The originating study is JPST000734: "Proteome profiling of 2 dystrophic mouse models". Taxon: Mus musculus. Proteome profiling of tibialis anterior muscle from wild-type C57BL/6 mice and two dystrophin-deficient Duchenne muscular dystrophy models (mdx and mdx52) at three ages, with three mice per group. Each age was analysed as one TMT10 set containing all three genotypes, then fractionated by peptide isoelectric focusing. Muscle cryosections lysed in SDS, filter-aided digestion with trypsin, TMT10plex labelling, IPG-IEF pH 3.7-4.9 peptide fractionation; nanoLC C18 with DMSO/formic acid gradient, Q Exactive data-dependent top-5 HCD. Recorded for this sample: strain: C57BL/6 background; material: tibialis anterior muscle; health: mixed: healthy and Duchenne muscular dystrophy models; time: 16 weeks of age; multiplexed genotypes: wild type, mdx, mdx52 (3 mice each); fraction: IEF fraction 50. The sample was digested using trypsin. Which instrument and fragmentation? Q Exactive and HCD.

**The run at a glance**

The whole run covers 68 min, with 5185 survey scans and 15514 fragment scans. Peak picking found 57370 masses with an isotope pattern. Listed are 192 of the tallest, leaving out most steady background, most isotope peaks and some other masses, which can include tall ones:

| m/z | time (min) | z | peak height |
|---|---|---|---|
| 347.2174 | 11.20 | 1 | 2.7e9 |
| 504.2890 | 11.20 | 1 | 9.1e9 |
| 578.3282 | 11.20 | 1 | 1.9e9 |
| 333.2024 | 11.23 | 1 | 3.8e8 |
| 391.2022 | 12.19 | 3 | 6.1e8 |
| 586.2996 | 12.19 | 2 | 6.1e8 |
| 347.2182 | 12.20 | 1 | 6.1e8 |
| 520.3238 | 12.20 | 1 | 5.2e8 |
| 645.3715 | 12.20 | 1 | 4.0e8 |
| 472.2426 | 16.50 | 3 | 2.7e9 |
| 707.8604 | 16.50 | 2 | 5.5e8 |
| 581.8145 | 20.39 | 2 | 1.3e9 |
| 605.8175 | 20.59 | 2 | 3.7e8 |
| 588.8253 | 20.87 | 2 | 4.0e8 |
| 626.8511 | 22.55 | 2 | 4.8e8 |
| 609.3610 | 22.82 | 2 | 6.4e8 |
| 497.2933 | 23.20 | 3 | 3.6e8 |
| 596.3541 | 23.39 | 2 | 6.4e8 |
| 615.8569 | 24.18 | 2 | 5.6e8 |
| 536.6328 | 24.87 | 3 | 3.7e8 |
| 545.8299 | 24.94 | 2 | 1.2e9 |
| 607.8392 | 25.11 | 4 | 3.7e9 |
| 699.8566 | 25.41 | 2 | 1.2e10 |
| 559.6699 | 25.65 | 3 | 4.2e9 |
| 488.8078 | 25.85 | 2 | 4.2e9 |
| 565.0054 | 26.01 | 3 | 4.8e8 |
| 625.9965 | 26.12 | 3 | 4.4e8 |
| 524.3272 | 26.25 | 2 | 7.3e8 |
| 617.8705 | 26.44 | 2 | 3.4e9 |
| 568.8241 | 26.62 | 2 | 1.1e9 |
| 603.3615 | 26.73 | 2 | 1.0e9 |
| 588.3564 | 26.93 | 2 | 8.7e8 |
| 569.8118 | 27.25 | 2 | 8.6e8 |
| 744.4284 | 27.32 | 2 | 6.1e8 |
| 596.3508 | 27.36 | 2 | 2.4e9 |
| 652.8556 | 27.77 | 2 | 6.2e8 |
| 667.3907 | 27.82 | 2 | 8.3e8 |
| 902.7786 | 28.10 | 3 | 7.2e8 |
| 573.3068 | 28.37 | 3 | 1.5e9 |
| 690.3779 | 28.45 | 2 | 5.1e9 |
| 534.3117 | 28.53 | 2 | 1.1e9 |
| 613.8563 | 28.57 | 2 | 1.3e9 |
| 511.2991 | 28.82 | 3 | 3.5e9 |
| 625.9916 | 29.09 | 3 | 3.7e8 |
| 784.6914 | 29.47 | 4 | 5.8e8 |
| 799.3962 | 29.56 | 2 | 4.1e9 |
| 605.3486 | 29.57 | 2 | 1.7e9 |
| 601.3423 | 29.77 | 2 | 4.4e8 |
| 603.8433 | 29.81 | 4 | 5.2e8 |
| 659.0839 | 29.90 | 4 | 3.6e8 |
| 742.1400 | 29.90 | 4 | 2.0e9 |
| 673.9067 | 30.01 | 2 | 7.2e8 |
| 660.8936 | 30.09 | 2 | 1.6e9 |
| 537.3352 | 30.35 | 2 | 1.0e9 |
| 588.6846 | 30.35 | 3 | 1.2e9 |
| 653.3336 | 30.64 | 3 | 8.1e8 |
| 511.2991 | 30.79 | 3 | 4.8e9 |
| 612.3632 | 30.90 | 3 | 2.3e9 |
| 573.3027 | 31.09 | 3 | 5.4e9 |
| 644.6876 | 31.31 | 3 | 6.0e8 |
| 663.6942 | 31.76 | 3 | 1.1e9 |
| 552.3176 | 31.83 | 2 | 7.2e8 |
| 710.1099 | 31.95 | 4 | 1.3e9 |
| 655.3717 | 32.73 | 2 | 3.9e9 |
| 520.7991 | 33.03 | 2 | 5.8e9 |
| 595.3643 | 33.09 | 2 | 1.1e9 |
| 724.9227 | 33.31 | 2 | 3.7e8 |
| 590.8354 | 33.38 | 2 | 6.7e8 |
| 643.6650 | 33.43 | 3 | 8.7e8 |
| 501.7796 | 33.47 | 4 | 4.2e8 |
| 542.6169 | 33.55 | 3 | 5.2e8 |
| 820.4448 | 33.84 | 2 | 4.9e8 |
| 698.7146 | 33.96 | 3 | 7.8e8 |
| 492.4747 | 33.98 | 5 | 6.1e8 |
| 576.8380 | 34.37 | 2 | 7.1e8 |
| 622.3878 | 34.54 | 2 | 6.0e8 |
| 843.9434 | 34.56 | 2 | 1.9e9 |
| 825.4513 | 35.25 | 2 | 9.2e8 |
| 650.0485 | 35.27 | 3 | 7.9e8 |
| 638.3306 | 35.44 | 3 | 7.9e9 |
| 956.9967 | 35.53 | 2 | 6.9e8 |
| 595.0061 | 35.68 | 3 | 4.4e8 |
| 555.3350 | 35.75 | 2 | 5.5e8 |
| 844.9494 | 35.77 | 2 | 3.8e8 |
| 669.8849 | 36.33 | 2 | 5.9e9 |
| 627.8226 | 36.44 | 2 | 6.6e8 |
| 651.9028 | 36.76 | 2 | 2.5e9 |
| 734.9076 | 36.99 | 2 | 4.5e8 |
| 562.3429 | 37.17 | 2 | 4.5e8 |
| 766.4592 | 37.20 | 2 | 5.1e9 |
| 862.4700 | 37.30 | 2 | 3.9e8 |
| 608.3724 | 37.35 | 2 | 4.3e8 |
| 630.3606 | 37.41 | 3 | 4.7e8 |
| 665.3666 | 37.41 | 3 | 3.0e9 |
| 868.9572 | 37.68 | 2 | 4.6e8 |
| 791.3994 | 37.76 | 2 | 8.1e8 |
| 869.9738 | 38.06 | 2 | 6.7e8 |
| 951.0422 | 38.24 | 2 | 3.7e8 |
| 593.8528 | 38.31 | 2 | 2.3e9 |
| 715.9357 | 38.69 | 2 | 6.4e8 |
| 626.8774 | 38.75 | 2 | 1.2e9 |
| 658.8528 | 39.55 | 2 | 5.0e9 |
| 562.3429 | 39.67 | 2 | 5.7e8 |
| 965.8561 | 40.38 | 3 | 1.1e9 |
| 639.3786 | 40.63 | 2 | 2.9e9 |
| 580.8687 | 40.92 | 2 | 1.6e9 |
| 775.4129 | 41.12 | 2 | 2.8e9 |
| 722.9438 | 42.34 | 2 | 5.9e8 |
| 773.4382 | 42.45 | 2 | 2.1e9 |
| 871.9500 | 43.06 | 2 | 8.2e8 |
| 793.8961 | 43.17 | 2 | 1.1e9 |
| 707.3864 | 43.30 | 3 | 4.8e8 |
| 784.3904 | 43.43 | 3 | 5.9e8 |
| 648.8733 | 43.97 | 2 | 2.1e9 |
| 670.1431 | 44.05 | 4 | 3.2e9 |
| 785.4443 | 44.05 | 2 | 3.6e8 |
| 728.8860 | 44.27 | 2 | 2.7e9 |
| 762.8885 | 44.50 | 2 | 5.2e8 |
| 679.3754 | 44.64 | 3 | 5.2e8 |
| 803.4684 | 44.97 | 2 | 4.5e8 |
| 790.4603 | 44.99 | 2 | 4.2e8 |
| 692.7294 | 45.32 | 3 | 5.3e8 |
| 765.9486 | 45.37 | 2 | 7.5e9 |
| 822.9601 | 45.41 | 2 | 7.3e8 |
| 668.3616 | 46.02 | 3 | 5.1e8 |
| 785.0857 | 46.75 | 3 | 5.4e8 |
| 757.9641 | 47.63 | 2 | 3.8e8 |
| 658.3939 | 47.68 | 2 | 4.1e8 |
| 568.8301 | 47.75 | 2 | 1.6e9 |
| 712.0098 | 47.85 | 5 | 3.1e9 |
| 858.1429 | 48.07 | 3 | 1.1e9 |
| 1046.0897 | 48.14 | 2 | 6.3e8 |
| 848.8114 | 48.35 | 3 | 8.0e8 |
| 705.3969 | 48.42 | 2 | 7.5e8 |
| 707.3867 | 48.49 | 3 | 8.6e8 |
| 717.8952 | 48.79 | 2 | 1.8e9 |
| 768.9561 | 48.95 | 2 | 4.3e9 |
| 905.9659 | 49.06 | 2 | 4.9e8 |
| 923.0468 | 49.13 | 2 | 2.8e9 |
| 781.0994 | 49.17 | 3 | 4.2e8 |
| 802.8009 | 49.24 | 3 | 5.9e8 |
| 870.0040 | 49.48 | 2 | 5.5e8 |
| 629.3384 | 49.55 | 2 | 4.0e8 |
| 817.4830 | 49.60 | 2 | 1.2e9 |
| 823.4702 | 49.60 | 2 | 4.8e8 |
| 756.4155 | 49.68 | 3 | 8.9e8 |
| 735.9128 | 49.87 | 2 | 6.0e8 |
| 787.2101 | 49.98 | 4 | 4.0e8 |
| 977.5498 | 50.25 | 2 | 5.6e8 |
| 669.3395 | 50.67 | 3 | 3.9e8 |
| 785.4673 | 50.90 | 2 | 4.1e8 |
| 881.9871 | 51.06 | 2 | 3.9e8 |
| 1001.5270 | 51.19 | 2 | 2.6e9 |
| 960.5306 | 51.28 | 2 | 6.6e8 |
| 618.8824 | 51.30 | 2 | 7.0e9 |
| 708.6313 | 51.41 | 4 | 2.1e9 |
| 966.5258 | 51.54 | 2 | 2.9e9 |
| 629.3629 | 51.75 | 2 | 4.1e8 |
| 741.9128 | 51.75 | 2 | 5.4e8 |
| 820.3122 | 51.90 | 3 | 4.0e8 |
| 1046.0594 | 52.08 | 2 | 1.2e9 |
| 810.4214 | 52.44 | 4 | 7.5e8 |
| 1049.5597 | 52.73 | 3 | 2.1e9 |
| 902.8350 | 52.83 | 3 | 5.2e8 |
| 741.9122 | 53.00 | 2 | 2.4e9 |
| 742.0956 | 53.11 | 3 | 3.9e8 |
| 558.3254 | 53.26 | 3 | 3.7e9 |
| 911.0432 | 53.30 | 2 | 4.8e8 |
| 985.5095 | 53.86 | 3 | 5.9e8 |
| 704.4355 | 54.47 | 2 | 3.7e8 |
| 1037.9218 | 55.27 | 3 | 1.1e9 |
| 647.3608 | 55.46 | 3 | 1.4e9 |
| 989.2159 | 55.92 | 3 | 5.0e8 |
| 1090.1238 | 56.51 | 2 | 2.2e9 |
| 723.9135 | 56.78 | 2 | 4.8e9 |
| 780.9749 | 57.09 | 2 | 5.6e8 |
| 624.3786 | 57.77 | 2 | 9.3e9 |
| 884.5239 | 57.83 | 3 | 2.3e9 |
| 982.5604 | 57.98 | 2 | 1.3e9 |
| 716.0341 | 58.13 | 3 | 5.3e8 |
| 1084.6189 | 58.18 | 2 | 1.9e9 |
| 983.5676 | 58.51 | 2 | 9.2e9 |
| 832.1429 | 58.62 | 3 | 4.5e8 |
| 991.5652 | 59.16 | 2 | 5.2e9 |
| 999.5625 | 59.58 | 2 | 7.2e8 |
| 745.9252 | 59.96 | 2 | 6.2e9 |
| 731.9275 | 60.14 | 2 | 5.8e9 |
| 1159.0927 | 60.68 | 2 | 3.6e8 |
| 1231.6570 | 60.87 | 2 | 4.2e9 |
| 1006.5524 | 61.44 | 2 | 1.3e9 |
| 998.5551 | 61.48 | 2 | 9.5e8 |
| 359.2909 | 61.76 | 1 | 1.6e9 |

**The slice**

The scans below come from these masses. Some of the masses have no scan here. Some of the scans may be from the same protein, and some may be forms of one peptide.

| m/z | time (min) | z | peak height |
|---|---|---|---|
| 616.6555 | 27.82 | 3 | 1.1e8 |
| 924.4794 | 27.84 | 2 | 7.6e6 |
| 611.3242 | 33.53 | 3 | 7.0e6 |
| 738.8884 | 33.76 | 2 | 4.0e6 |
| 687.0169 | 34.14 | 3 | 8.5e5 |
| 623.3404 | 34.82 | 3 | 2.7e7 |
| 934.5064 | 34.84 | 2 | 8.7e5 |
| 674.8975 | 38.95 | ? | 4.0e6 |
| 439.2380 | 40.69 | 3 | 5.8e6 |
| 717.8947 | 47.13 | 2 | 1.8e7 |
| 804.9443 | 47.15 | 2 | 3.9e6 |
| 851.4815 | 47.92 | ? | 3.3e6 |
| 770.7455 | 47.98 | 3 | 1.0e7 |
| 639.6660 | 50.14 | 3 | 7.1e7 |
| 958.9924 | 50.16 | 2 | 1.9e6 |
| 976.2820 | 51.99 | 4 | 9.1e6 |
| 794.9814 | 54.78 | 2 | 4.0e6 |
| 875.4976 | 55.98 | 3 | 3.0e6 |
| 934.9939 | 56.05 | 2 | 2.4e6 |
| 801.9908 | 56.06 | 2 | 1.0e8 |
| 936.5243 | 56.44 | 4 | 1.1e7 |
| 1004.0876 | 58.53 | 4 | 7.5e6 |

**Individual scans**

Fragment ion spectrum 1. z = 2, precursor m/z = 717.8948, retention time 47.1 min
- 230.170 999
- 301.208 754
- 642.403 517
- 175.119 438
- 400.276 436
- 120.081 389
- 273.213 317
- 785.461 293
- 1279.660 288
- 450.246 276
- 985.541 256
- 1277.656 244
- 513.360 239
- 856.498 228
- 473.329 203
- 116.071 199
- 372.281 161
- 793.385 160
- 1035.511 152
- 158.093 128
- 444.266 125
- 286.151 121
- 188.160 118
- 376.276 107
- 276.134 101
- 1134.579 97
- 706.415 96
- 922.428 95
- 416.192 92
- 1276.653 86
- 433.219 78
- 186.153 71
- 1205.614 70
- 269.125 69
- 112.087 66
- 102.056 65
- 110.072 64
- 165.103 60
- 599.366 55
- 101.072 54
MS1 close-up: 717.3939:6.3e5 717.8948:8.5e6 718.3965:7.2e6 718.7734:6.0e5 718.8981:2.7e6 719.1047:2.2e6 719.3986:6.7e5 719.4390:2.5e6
Ion assignments:
175.119	y1
450.246	y3
793.385	y6
922.428	y7
1035.511	y8
1134.579	y9
301.208	b1
400.276	b2
513.360	b3
642.403	b4
785.461	b5
856.498	b6
985.541	b7
158.093	y1-NH3
286.151	y2-NH3
433.219	y3-NH3
273.213	a1
372.281	a2
276.134	int(FQ)
101.072	imm. Q
102.056	imm. E
112.087	imm. R-NH3
120.081	imm. F
230.170	cleaved tag
Best candidate: [TMT6plex]-AVLEE[Methyl]AEFQR
Match probability: 90%
Competing matches: none

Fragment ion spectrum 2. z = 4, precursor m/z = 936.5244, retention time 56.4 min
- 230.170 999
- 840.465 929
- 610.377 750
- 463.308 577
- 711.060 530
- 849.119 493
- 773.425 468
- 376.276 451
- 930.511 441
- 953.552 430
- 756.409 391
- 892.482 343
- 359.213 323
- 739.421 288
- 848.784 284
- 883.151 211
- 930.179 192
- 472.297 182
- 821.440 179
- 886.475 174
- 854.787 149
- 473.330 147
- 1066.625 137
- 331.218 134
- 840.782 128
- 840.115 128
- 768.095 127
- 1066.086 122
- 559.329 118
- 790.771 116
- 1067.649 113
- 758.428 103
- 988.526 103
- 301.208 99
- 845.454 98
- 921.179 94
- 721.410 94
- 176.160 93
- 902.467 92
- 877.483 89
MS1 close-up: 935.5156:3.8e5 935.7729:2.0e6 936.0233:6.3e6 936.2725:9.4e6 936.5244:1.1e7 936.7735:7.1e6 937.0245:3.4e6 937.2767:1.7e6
Ion assignments:
376.276	y1
463.308	y2
610.377	y3
739.421	y4
840.465	y5
953.552	y6
1066.625	y7
359.213	b1
472.297	b2
559.329	b3
773.425	b5
902.467	b6
756.409	b9(2+)
1066.086	b12(2+)
711.060	b12(3+)
854.787	b16(3+)
892.482	b17(3+)
930.179	b18(3+)
721.410	y4-H2O
331.218	a1
230.170	cleaved tag
930.511	b18(3+) iso1
Best candidate: [TMT6plex]-EISVDEK[TMT6plex]HDFK[TMT6plex]DGIC[Carbamidomethyl]TLLITEFSK[TMT6plex] via the M+2 peak
Match probability: 99%
Competing matches: none

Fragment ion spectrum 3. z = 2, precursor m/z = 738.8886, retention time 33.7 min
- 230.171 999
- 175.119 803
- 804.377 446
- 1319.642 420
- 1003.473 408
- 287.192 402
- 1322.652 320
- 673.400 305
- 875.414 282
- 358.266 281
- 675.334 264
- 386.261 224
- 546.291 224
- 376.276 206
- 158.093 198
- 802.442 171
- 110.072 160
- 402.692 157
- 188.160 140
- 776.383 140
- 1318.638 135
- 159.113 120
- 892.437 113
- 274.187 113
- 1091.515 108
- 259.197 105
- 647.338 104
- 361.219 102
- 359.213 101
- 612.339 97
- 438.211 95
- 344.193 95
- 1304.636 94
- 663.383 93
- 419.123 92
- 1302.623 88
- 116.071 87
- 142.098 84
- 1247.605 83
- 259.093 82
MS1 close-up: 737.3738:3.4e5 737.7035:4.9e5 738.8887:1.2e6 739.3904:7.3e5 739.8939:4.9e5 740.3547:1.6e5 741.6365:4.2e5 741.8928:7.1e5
Ion assignments:
175.119	y1
274.187	y2
361.219	y3
673.400	y6
802.442	y7
1091.515	y9
287.192	b1
386.261	b2
546.291	b3
675.334	b4
804.377	b5
875.414	b6
1003.473	b7
158.093	y1-NH3
344.193	y3-NH3
259.197	a1
358.266	a2
647.338	a4
776.383	a5
259.093	int(EE)
419.123	int(C[Carbamidomethyl]EE)
230.171	cleaved tag
Best candidate: [TMT6plex]-GVC[Carbamidomethyl]EEAQLSVR
Match probability: 99%
Competing matches: none

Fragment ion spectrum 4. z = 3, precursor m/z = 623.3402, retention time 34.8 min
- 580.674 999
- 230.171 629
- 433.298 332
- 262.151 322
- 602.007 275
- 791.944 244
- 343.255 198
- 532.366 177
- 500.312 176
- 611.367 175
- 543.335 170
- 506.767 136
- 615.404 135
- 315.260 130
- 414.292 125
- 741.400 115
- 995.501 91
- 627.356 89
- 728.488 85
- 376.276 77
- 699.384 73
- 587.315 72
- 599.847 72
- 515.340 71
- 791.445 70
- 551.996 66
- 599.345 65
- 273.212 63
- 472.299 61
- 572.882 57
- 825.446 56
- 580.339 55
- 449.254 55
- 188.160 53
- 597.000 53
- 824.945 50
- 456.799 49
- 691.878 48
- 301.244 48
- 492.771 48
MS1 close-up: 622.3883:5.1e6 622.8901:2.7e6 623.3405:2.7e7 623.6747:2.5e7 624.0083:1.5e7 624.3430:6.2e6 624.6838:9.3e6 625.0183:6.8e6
Ion assignments:
376.276	y1
433.298	y2
532.366	y3
343.255	b1
414.292	b2
543.335	b3
615.404	y4-CH4SO
728.488	y5-CH4SO
741.400	b5-CH4SO
315.260	a1
515.340	a3
602.007	parent-CH4SO(3+)
230.171	cleaved tag
Best candidate: [TMT6plex]-LAEM[Oxidation]DRDLM[Oxidation]VGK[TMT6plex]
Match probability: 99%
Competing matches: none

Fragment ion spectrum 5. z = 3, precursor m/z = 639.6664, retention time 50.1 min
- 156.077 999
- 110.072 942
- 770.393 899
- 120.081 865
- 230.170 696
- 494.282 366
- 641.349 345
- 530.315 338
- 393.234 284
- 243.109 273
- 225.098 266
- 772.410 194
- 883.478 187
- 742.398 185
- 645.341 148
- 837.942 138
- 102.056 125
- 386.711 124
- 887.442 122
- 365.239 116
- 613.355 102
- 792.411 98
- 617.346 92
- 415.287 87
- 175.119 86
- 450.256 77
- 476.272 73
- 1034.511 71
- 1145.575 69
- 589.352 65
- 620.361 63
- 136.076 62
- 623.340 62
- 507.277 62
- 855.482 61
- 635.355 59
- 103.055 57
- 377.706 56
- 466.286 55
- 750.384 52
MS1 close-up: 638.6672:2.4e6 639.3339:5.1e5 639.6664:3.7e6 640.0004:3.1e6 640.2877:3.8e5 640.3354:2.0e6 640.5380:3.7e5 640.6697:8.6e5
Ion assignments:
156.077	y1
243.109	y2
772.410	y5
386.711	y5(2+)
887.442	y6
1034.511	y7
393.234	b1
494.282	b2
641.349	b3
770.393	b4
883.478	b5
1145.575	b7
837.942	b10(2+)
225.098	y2-H2O
377.706	y5-H2O(2+)
476.272	b2-H2O
623.340	b3-H2O
365.239	a1
466.286	a2
613.355	a3
742.398	a4
855.482	a5
415.287	int(GK[TMT6plex])
530.315	int(DGK[TMT6plex])
617.346	int(GK[TMT6plex]DS)
645.341	int(DGK[TMT6plex]D)
102.056	imm. E
110.072	imm. H
120.081	imm. F
136.076	imm. Y
230.170	cleaved tag
Best candidate: [TMT6plex]-YTFEIFDGK[TMT6plex]DSH
Match probability: 99%
Competing matches: none

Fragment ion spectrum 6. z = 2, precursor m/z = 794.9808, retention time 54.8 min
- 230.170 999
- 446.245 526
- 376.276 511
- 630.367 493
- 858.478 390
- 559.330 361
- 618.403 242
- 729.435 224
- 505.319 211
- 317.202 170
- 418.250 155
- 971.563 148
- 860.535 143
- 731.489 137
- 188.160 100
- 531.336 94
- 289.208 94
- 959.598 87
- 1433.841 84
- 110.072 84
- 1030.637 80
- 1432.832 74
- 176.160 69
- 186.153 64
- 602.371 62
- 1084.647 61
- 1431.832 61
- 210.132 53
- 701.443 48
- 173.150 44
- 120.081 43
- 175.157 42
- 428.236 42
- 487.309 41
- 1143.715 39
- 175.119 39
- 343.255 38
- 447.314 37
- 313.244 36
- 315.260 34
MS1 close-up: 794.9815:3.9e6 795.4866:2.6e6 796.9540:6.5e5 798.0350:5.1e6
Ion assignments:
376.276	y1
505.319	y2
618.403	y3
731.489	y4
860.535	y5
959.598	y6
1030.637	y7
1143.715	y8
317.202	b1
446.245	b2
559.330	b3
630.367	b4
729.435	b5
858.478	b6
971.563	b7
1084.647	b8
487.309	y2-H2O
428.236	b2-H2O
289.208	a1
418.250	a2
531.336	a3
602.371	a4
701.443	a5
230.170	cleaved tag
Best candidate: [TMT6plex]-SELAVEILEK[TMT6plex]
Match probability: 99%
Competing matches: none

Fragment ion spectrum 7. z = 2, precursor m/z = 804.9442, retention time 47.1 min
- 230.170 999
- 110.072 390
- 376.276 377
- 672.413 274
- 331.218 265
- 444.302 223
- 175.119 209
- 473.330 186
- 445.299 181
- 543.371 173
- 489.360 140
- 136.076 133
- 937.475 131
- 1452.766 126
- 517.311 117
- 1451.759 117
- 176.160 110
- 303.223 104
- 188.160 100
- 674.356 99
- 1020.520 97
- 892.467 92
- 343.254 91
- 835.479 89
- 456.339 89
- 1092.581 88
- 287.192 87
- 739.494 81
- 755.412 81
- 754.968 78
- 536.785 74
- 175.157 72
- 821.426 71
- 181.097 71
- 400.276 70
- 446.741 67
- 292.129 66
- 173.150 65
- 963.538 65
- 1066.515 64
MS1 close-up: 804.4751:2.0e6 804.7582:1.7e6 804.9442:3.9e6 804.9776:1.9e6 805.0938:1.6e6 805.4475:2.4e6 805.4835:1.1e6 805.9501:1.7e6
Ion assignments:
175.119	y1
517.311	y5
937.475	y8
1066.515	y9
331.218	b1
444.302	b2
543.371	b3
672.413	b4
835.479	b5
963.538	b6
1092.581	b7
303.223	a1
136.076	imm. Y
230.170	cleaved tag
Best candidate: [TMT6plex]-TLVEYQELTGAR
Match probability: 99%
Competing matches: none

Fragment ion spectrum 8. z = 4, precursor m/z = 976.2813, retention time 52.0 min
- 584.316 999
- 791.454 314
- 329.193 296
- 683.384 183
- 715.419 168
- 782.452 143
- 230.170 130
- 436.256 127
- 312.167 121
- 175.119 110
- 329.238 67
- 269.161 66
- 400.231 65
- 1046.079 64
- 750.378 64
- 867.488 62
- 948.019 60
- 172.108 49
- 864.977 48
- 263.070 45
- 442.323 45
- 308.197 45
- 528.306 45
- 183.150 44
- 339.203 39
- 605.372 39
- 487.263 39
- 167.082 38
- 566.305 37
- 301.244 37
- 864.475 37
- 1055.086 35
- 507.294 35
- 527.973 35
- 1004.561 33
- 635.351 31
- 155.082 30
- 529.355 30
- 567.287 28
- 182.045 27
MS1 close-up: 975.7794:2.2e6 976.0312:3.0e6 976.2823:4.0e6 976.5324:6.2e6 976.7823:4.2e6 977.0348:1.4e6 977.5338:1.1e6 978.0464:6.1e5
Ion assignments:
175.119	y1
329.193	y3
400.231	y4
487.263	y5
584.316	y6
683.384	y7
782.452	y8
329.238	b1
442.323	b2
529.355	b3
715.419	b5
605.372	b7(2+)
791.454	b11(2+)
527.973	b11(3+)
948.019	b14(2+)
1004.561	b15(2+)
1055.086	b16(2+)
312.167	y3-NH3
566.305	y6-H2O
567.287	y6-NH3
1046.079	b16-H2O(2+)
301.244	a1
155.082	int(PG)
263.070	int(DM[Oxidation])
308.197	int(PPI)
339.203	int(PIQ)
436.256	int(PPIQ)
507.294	int(PPIQA)
635.351	int(PPIQAQ)
230.170	cleaved tag
528.306	b11(3+) iso1
Best candidate: [TMT6plex]-VLSAN[Deamidated]K[TMT6plex]HGLSDPSEITPPIQAQDM[Oxidation]IVVPSAPGR via the M+2 peak
Match probability: 90%
Competing matches: none

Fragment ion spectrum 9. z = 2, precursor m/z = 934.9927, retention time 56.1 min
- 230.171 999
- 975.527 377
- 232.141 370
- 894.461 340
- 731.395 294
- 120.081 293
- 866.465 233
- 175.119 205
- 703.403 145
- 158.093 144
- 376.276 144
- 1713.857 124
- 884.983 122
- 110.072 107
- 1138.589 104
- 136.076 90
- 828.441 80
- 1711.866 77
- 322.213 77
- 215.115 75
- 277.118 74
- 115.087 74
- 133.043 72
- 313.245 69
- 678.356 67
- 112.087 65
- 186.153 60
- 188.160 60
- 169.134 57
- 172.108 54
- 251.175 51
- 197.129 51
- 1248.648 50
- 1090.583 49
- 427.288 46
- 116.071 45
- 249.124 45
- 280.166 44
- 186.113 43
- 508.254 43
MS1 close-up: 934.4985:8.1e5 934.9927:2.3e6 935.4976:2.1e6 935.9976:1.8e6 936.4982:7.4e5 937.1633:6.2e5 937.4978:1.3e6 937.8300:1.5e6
Ion assignments:
175.119	y1
232.141	y2
508.254	y4
678.356	y6
975.527	y9
1138.589	y10
731.395	b3
894.461	b4
1090.583	b6
1248.648	b8
158.093	y1-NH3
215.115	y2-NH3
703.403	a3
866.465	a4
169.134	int(PV-CO)
197.129	int(PV)
249.124	int(FE-CO)
277.118	int(FE)
112.087	imm. R-NH3
120.081	imm. F
133.043	imm. C(cam)
136.076	imm. Y
230.171	cleaved tag
Best candidate: [TMT6plex]-IC[Carbamidomethyl]K[Succinyl]YPVTGLFEGR
Match probability: 90%
Competing matches: none

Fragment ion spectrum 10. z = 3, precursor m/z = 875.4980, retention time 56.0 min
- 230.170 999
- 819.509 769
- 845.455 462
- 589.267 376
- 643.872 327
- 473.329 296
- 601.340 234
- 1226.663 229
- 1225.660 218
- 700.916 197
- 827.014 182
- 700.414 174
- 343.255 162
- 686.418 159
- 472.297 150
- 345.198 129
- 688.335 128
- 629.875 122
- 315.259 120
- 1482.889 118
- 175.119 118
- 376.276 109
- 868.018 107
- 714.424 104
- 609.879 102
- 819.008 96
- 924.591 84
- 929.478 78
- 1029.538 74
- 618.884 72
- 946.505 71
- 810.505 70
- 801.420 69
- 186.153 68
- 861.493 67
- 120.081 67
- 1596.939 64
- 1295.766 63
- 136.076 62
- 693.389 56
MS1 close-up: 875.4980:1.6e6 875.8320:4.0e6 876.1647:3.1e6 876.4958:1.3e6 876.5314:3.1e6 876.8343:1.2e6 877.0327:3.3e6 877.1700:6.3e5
Ion assignments:
175.119	y1
1029.538	y9
1225.660	y11
345.198	b1
589.267	b3
688.335	b4
801.420	b5
929.478	b6
643.872	b7(2+)
700.414	b8(2+)
120.081	imm. F
136.076	imm. Y
230.170	cleaved tag
700.916	b8(2+) iso1
1226.663	y11 iso1
Best candidate: [TMT6plex]-DEDVLQK[TMT6plex]LPVGTTATLYFR
Match probability: 99%
Competing matches: none

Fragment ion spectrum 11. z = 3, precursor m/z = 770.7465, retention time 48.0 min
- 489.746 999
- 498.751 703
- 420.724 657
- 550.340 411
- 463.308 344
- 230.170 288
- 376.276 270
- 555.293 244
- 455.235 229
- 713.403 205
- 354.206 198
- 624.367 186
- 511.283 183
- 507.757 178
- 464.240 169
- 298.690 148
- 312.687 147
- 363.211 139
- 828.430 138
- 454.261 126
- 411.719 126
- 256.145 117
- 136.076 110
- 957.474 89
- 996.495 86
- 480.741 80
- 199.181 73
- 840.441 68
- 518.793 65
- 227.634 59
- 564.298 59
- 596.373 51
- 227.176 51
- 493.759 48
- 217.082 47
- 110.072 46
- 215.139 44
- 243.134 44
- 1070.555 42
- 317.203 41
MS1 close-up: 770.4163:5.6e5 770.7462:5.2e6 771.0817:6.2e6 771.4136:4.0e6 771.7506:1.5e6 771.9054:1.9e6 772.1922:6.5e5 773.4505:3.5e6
Ion assignments:
376.276	y1
463.308	y2
550.340	y3
713.403	y4
828.430	y5
957.474	y6
1070.555	y7
317.203	b1
454.261	b2
227.634	b2(2+)
511.283	b3
256.145	b3(2+)
624.367	b4
312.687	b4(2+)
363.211	b5(2+)
840.441	b6
420.724	b6(2+)
464.240	b7(2+)
507.757	b8(2+)
564.298	b9(2+)
354.206	b5-H2O(2+)
411.719	b6-H2O(2+)
455.235	b7-H2O(2+)
996.495	b8-H2O
498.751	b8-H2O(2+)
555.293	b9-H2O(2+)
596.373	a4
199.181	int(LL-CO)
215.139	int(LT)
217.082	int(TD)
227.176	int(LL)
243.134	int(LE)
110.072	imm. H
136.076	imm. Y
230.170	cleaved tag
Best candidate: [TMT6plex]-SHGLTDSSLLLEDYSSK[TMT6plex]
Match probability: 99%
Competing matches: none

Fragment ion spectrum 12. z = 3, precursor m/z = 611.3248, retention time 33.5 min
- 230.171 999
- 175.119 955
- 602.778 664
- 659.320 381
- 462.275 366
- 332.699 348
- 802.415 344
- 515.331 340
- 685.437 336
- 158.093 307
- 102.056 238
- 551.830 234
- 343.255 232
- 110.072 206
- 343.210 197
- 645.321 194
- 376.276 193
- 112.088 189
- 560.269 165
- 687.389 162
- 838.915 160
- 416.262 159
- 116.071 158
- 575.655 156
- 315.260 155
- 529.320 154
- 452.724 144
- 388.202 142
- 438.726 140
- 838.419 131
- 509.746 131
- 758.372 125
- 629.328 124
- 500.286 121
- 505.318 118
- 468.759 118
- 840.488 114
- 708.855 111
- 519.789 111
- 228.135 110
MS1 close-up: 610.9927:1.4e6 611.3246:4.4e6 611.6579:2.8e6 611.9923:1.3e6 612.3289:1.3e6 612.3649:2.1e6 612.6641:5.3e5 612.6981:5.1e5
Ion assignments:
175.119	y1
416.262	y3
515.331	y4
685.437	y6
388.202	b4(2+)
452.724	b5(2+)
509.746	b6(2+)
602.778	b8(2+)
659.320	b9(2+)
708.855	b10(2+)
158.093	y1-NH3
500.286	b2-NH3
629.328	b3-NH3
758.372	b4-NH3
228.135	int(VQ)
102.056	imm. E
112.088	imm. R-NH3
230.171	cleaved tag
Best candidate: [TMT6plex]-MREEENEGIVQLR
Match probability: 99%
Competing matches: none

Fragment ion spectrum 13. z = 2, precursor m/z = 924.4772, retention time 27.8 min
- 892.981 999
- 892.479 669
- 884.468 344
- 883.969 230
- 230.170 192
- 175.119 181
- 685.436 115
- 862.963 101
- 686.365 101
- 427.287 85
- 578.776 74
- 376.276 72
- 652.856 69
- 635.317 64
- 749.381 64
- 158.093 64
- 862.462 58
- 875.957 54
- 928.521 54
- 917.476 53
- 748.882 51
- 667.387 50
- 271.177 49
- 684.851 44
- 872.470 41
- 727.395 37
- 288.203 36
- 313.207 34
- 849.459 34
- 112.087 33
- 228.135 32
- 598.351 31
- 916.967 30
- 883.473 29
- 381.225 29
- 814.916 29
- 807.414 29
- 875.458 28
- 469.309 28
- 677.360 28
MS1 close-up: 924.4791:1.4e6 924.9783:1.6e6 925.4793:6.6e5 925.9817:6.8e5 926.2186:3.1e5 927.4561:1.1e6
Ion assignments:
175.119	y1
288.203	y2
685.436	y6
928.521	y8
158.093	y1-NH3
271.177	y2-NH3
469.309	b2-CH4SO
598.351	b3-CH4SO
727.395	b4-CH4SO
892.479	parent-CH4SO(2+)
112.087	imm. R-NH3
230.170	cleaved tag
892.981	parent-CH4SO(2+) iso1
Best candidate: [TMT6plex]-M[Oxidation]REEENEGIVQLR
Match probability: 90%
Competing matches: none

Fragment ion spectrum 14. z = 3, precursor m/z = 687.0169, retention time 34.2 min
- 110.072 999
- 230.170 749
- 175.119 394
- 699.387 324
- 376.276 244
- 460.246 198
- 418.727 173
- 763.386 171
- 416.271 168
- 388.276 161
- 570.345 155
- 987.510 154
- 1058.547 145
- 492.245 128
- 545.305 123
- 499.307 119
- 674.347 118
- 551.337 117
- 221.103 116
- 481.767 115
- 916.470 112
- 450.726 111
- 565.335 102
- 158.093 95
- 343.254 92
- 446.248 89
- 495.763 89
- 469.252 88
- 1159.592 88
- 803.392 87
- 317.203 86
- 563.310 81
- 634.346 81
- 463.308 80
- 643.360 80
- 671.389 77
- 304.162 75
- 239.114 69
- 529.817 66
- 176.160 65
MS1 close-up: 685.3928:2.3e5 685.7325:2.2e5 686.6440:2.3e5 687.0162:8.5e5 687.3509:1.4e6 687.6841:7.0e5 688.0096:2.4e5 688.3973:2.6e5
Ion assignments:
175.119	y1
304.162	y2
545.305	y4
674.347	y5
803.392	y6
916.470	y7
987.510	y8
1058.547	y9
1159.592	y10
317.203	b1
416.271	b2
563.310	b3
634.346	b4
763.386	b5
450.726	b6(2+)
158.093	y1-NH3
499.307	b3-CH4SO
570.345	b4-CH4SO
699.387	b5-CH4SO
492.245	b7-H2O(2+)
388.276	a2
221.103	int(HT-H2O)
239.114	int(HT)
110.072	imm. H
230.170	cleaved tag
Best candidate: [TMT6plex]-SVM[Oxidation]AEHTAALEELQER
Match probability: 99%
Competing matches: none

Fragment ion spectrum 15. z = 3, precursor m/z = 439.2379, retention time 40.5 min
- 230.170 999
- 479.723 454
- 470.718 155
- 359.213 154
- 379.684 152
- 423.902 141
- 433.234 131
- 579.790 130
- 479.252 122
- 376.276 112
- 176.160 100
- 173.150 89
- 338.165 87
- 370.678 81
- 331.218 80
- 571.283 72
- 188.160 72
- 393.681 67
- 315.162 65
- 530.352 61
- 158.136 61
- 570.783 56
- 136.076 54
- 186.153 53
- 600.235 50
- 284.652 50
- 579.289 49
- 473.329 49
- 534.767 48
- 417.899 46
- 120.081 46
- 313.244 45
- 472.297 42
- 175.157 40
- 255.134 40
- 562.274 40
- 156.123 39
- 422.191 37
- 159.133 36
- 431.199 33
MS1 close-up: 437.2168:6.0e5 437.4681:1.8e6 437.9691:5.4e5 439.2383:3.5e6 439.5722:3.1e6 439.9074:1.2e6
Ion assignments:
376.276	y1
473.329	y2
530.352	y3
479.252	y6(2+)
359.213	b1
472.297	b2
331.218	a1
433.234	parent-H2O(3+)
120.081	imm. F
230.170	cleaved tag
Best candidate: [TMT6plex]-EIFEGPK[TMT6plex] and a calcium ion in place of two protons (+37.947 Da), position not fixed by the fragments
Match probability: 90%
Competing matches: none

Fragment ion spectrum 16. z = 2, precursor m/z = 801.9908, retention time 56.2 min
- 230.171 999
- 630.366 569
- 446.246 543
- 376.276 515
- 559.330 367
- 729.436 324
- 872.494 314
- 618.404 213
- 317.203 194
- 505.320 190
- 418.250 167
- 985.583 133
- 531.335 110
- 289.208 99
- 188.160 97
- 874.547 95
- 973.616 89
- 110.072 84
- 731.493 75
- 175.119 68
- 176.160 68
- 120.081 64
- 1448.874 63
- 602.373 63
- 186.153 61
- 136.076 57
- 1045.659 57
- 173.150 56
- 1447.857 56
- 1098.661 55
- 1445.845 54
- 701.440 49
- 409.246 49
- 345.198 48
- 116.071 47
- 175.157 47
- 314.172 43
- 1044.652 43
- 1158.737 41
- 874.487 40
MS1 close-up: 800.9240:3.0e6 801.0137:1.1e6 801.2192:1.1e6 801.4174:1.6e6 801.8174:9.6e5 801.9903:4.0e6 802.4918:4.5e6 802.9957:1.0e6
Relative to scan 6, this peptide measures about 14.02 Da heavier. The peaks in common include that scan's b2, b3, b4, b5, y1, y2, y3 and y4. Moved by the same mass: that scan's b6 to 872.494, b7 to 985.583, b8 to 1098.661, y5 to 874.547, y6 to 973.616.
Ion assignments:
376.276	y1
505.320	y2
618.404	y3
731.493	y4
874.547	y5
973.616	y6
1044.652	y7
317.203	b1
446.246	b2
559.330	b3
630.366	b4
729.436	b5
872.494	b6
985.583	b7
1098.661	b8
289.208	a1
418.250	a2
531.335	a3
602.373	a4
701.440	a5
314.172	int(ELA)
230.171	cleaved tag
Best candidate: [TMT6plex]-SELAVE[Methyl]ILEK[TMT6plex]
Match probability: 90%
Competing matches: none

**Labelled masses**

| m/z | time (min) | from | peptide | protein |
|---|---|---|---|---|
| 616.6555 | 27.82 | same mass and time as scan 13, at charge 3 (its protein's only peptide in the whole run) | [TMT6plex]-M[Oxidation]REEENEGIVQLR | Cul5 (rests on one peptide) |
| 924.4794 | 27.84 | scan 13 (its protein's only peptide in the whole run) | [TMT6plex]-M[Oxidation]REEENEGIVQLR | Cul5 (rests on one peptide) |
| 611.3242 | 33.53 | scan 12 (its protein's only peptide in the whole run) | [TMT6plex]-MREEENEGIVQLR | Cul5 (rests on one peptide) |
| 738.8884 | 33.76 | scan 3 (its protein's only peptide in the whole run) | [TMT6plex]-GVC[Carbamidomethyl]EEAQLSVR | Focad (rests on one peptide) |
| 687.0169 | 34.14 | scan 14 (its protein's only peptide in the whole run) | [TMT6plex]-SVM[Oxidation]AEHTAALEELQER | Evc2 (rests on one peptide) |
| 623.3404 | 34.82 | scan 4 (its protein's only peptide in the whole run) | [TMT6plex]-LAEM[Oxidation]DRDLM[Oxidation]VGK[TMT6plex] | Lzic (rests on one peptide) |
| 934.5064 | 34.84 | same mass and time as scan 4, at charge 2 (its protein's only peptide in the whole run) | [TMT6plex]-LAEM[Oxidation]DRDLM[Oxidation]VGK[TMT6plex] | Lzic (rests on one peptide) |
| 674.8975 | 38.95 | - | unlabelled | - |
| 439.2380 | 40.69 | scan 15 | [TMT6plex]-EIFEGPK[TMT6plex] with a calcium ion in place of two protons (+37.947 Da); the site is not settled | Myom1 |
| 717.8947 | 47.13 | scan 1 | [TMT6plex]-AVLEE[Methyl]AEFQR | Myom2 |
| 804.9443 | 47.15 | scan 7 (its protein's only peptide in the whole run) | [TMT6plex]-TLVEYQELTGAR | Nova2 (or a close relative) (rests on one peptide) |
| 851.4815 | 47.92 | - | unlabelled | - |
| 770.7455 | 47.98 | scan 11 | [TMT6plex]-SHGLTDSSLLLEDYSSK[TMT6plex] | Myom1 |
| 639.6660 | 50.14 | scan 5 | [TMT6plex]-YTFEIFDGK[TMT6plex]DSH | Myom2 |
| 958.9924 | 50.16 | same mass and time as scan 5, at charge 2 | [TMT6plex]-YTFEIFDGK[TMT6plex]DSH | Myom2 |
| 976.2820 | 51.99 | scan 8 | [TMT6plex]-VLSAN[Deamidated]K[TMT6plex]HGLSDPSEITPPIQAQDM[Oxidation]IVVPSAPGR via the M+2 peak | Myom2 |
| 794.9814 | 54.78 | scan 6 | [TMT6plex]-SELAVEILEK[TMT6plex] | Myom1 |
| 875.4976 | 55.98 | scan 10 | [TMT6plex]-DEDVLQK[TMT6plex]LPVGTTATLYFR | Tecr |
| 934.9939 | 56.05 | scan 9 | [TMT6plex]-IC[Carbamidomethyl]K[Succinyl]YPVTGLFEGR | Myom2 |
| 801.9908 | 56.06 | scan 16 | [TMT6plex]-SELAVE[Methyl]ILEK[TMT6plex] | Myom1 |
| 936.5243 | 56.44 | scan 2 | [TMT6plex]-EISVDEK[TMT6plex]HDFK[TMT6plex]DGIC[Carbamidomethyl]TLLITEFSK[TMT6plex] via the M+2 peak | Myom1 |
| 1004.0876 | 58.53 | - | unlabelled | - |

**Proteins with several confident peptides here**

- Scans 1, 5, 8 and 9: 4 peptides of Myomesin 2 (Myom2, Q14BI5). These scans cover residues 439-451, 585-617, 1112-1121 and 1301-1312 of its 1463 residues.
- Scans 2, 6, 11, 15 and 16: 4 peptides of Myomesin-1 (Myom1, Q62234). These scans cover residues 106-122, 1230-1239, 1265-1271 and 1379-1402 of its 1667 residues.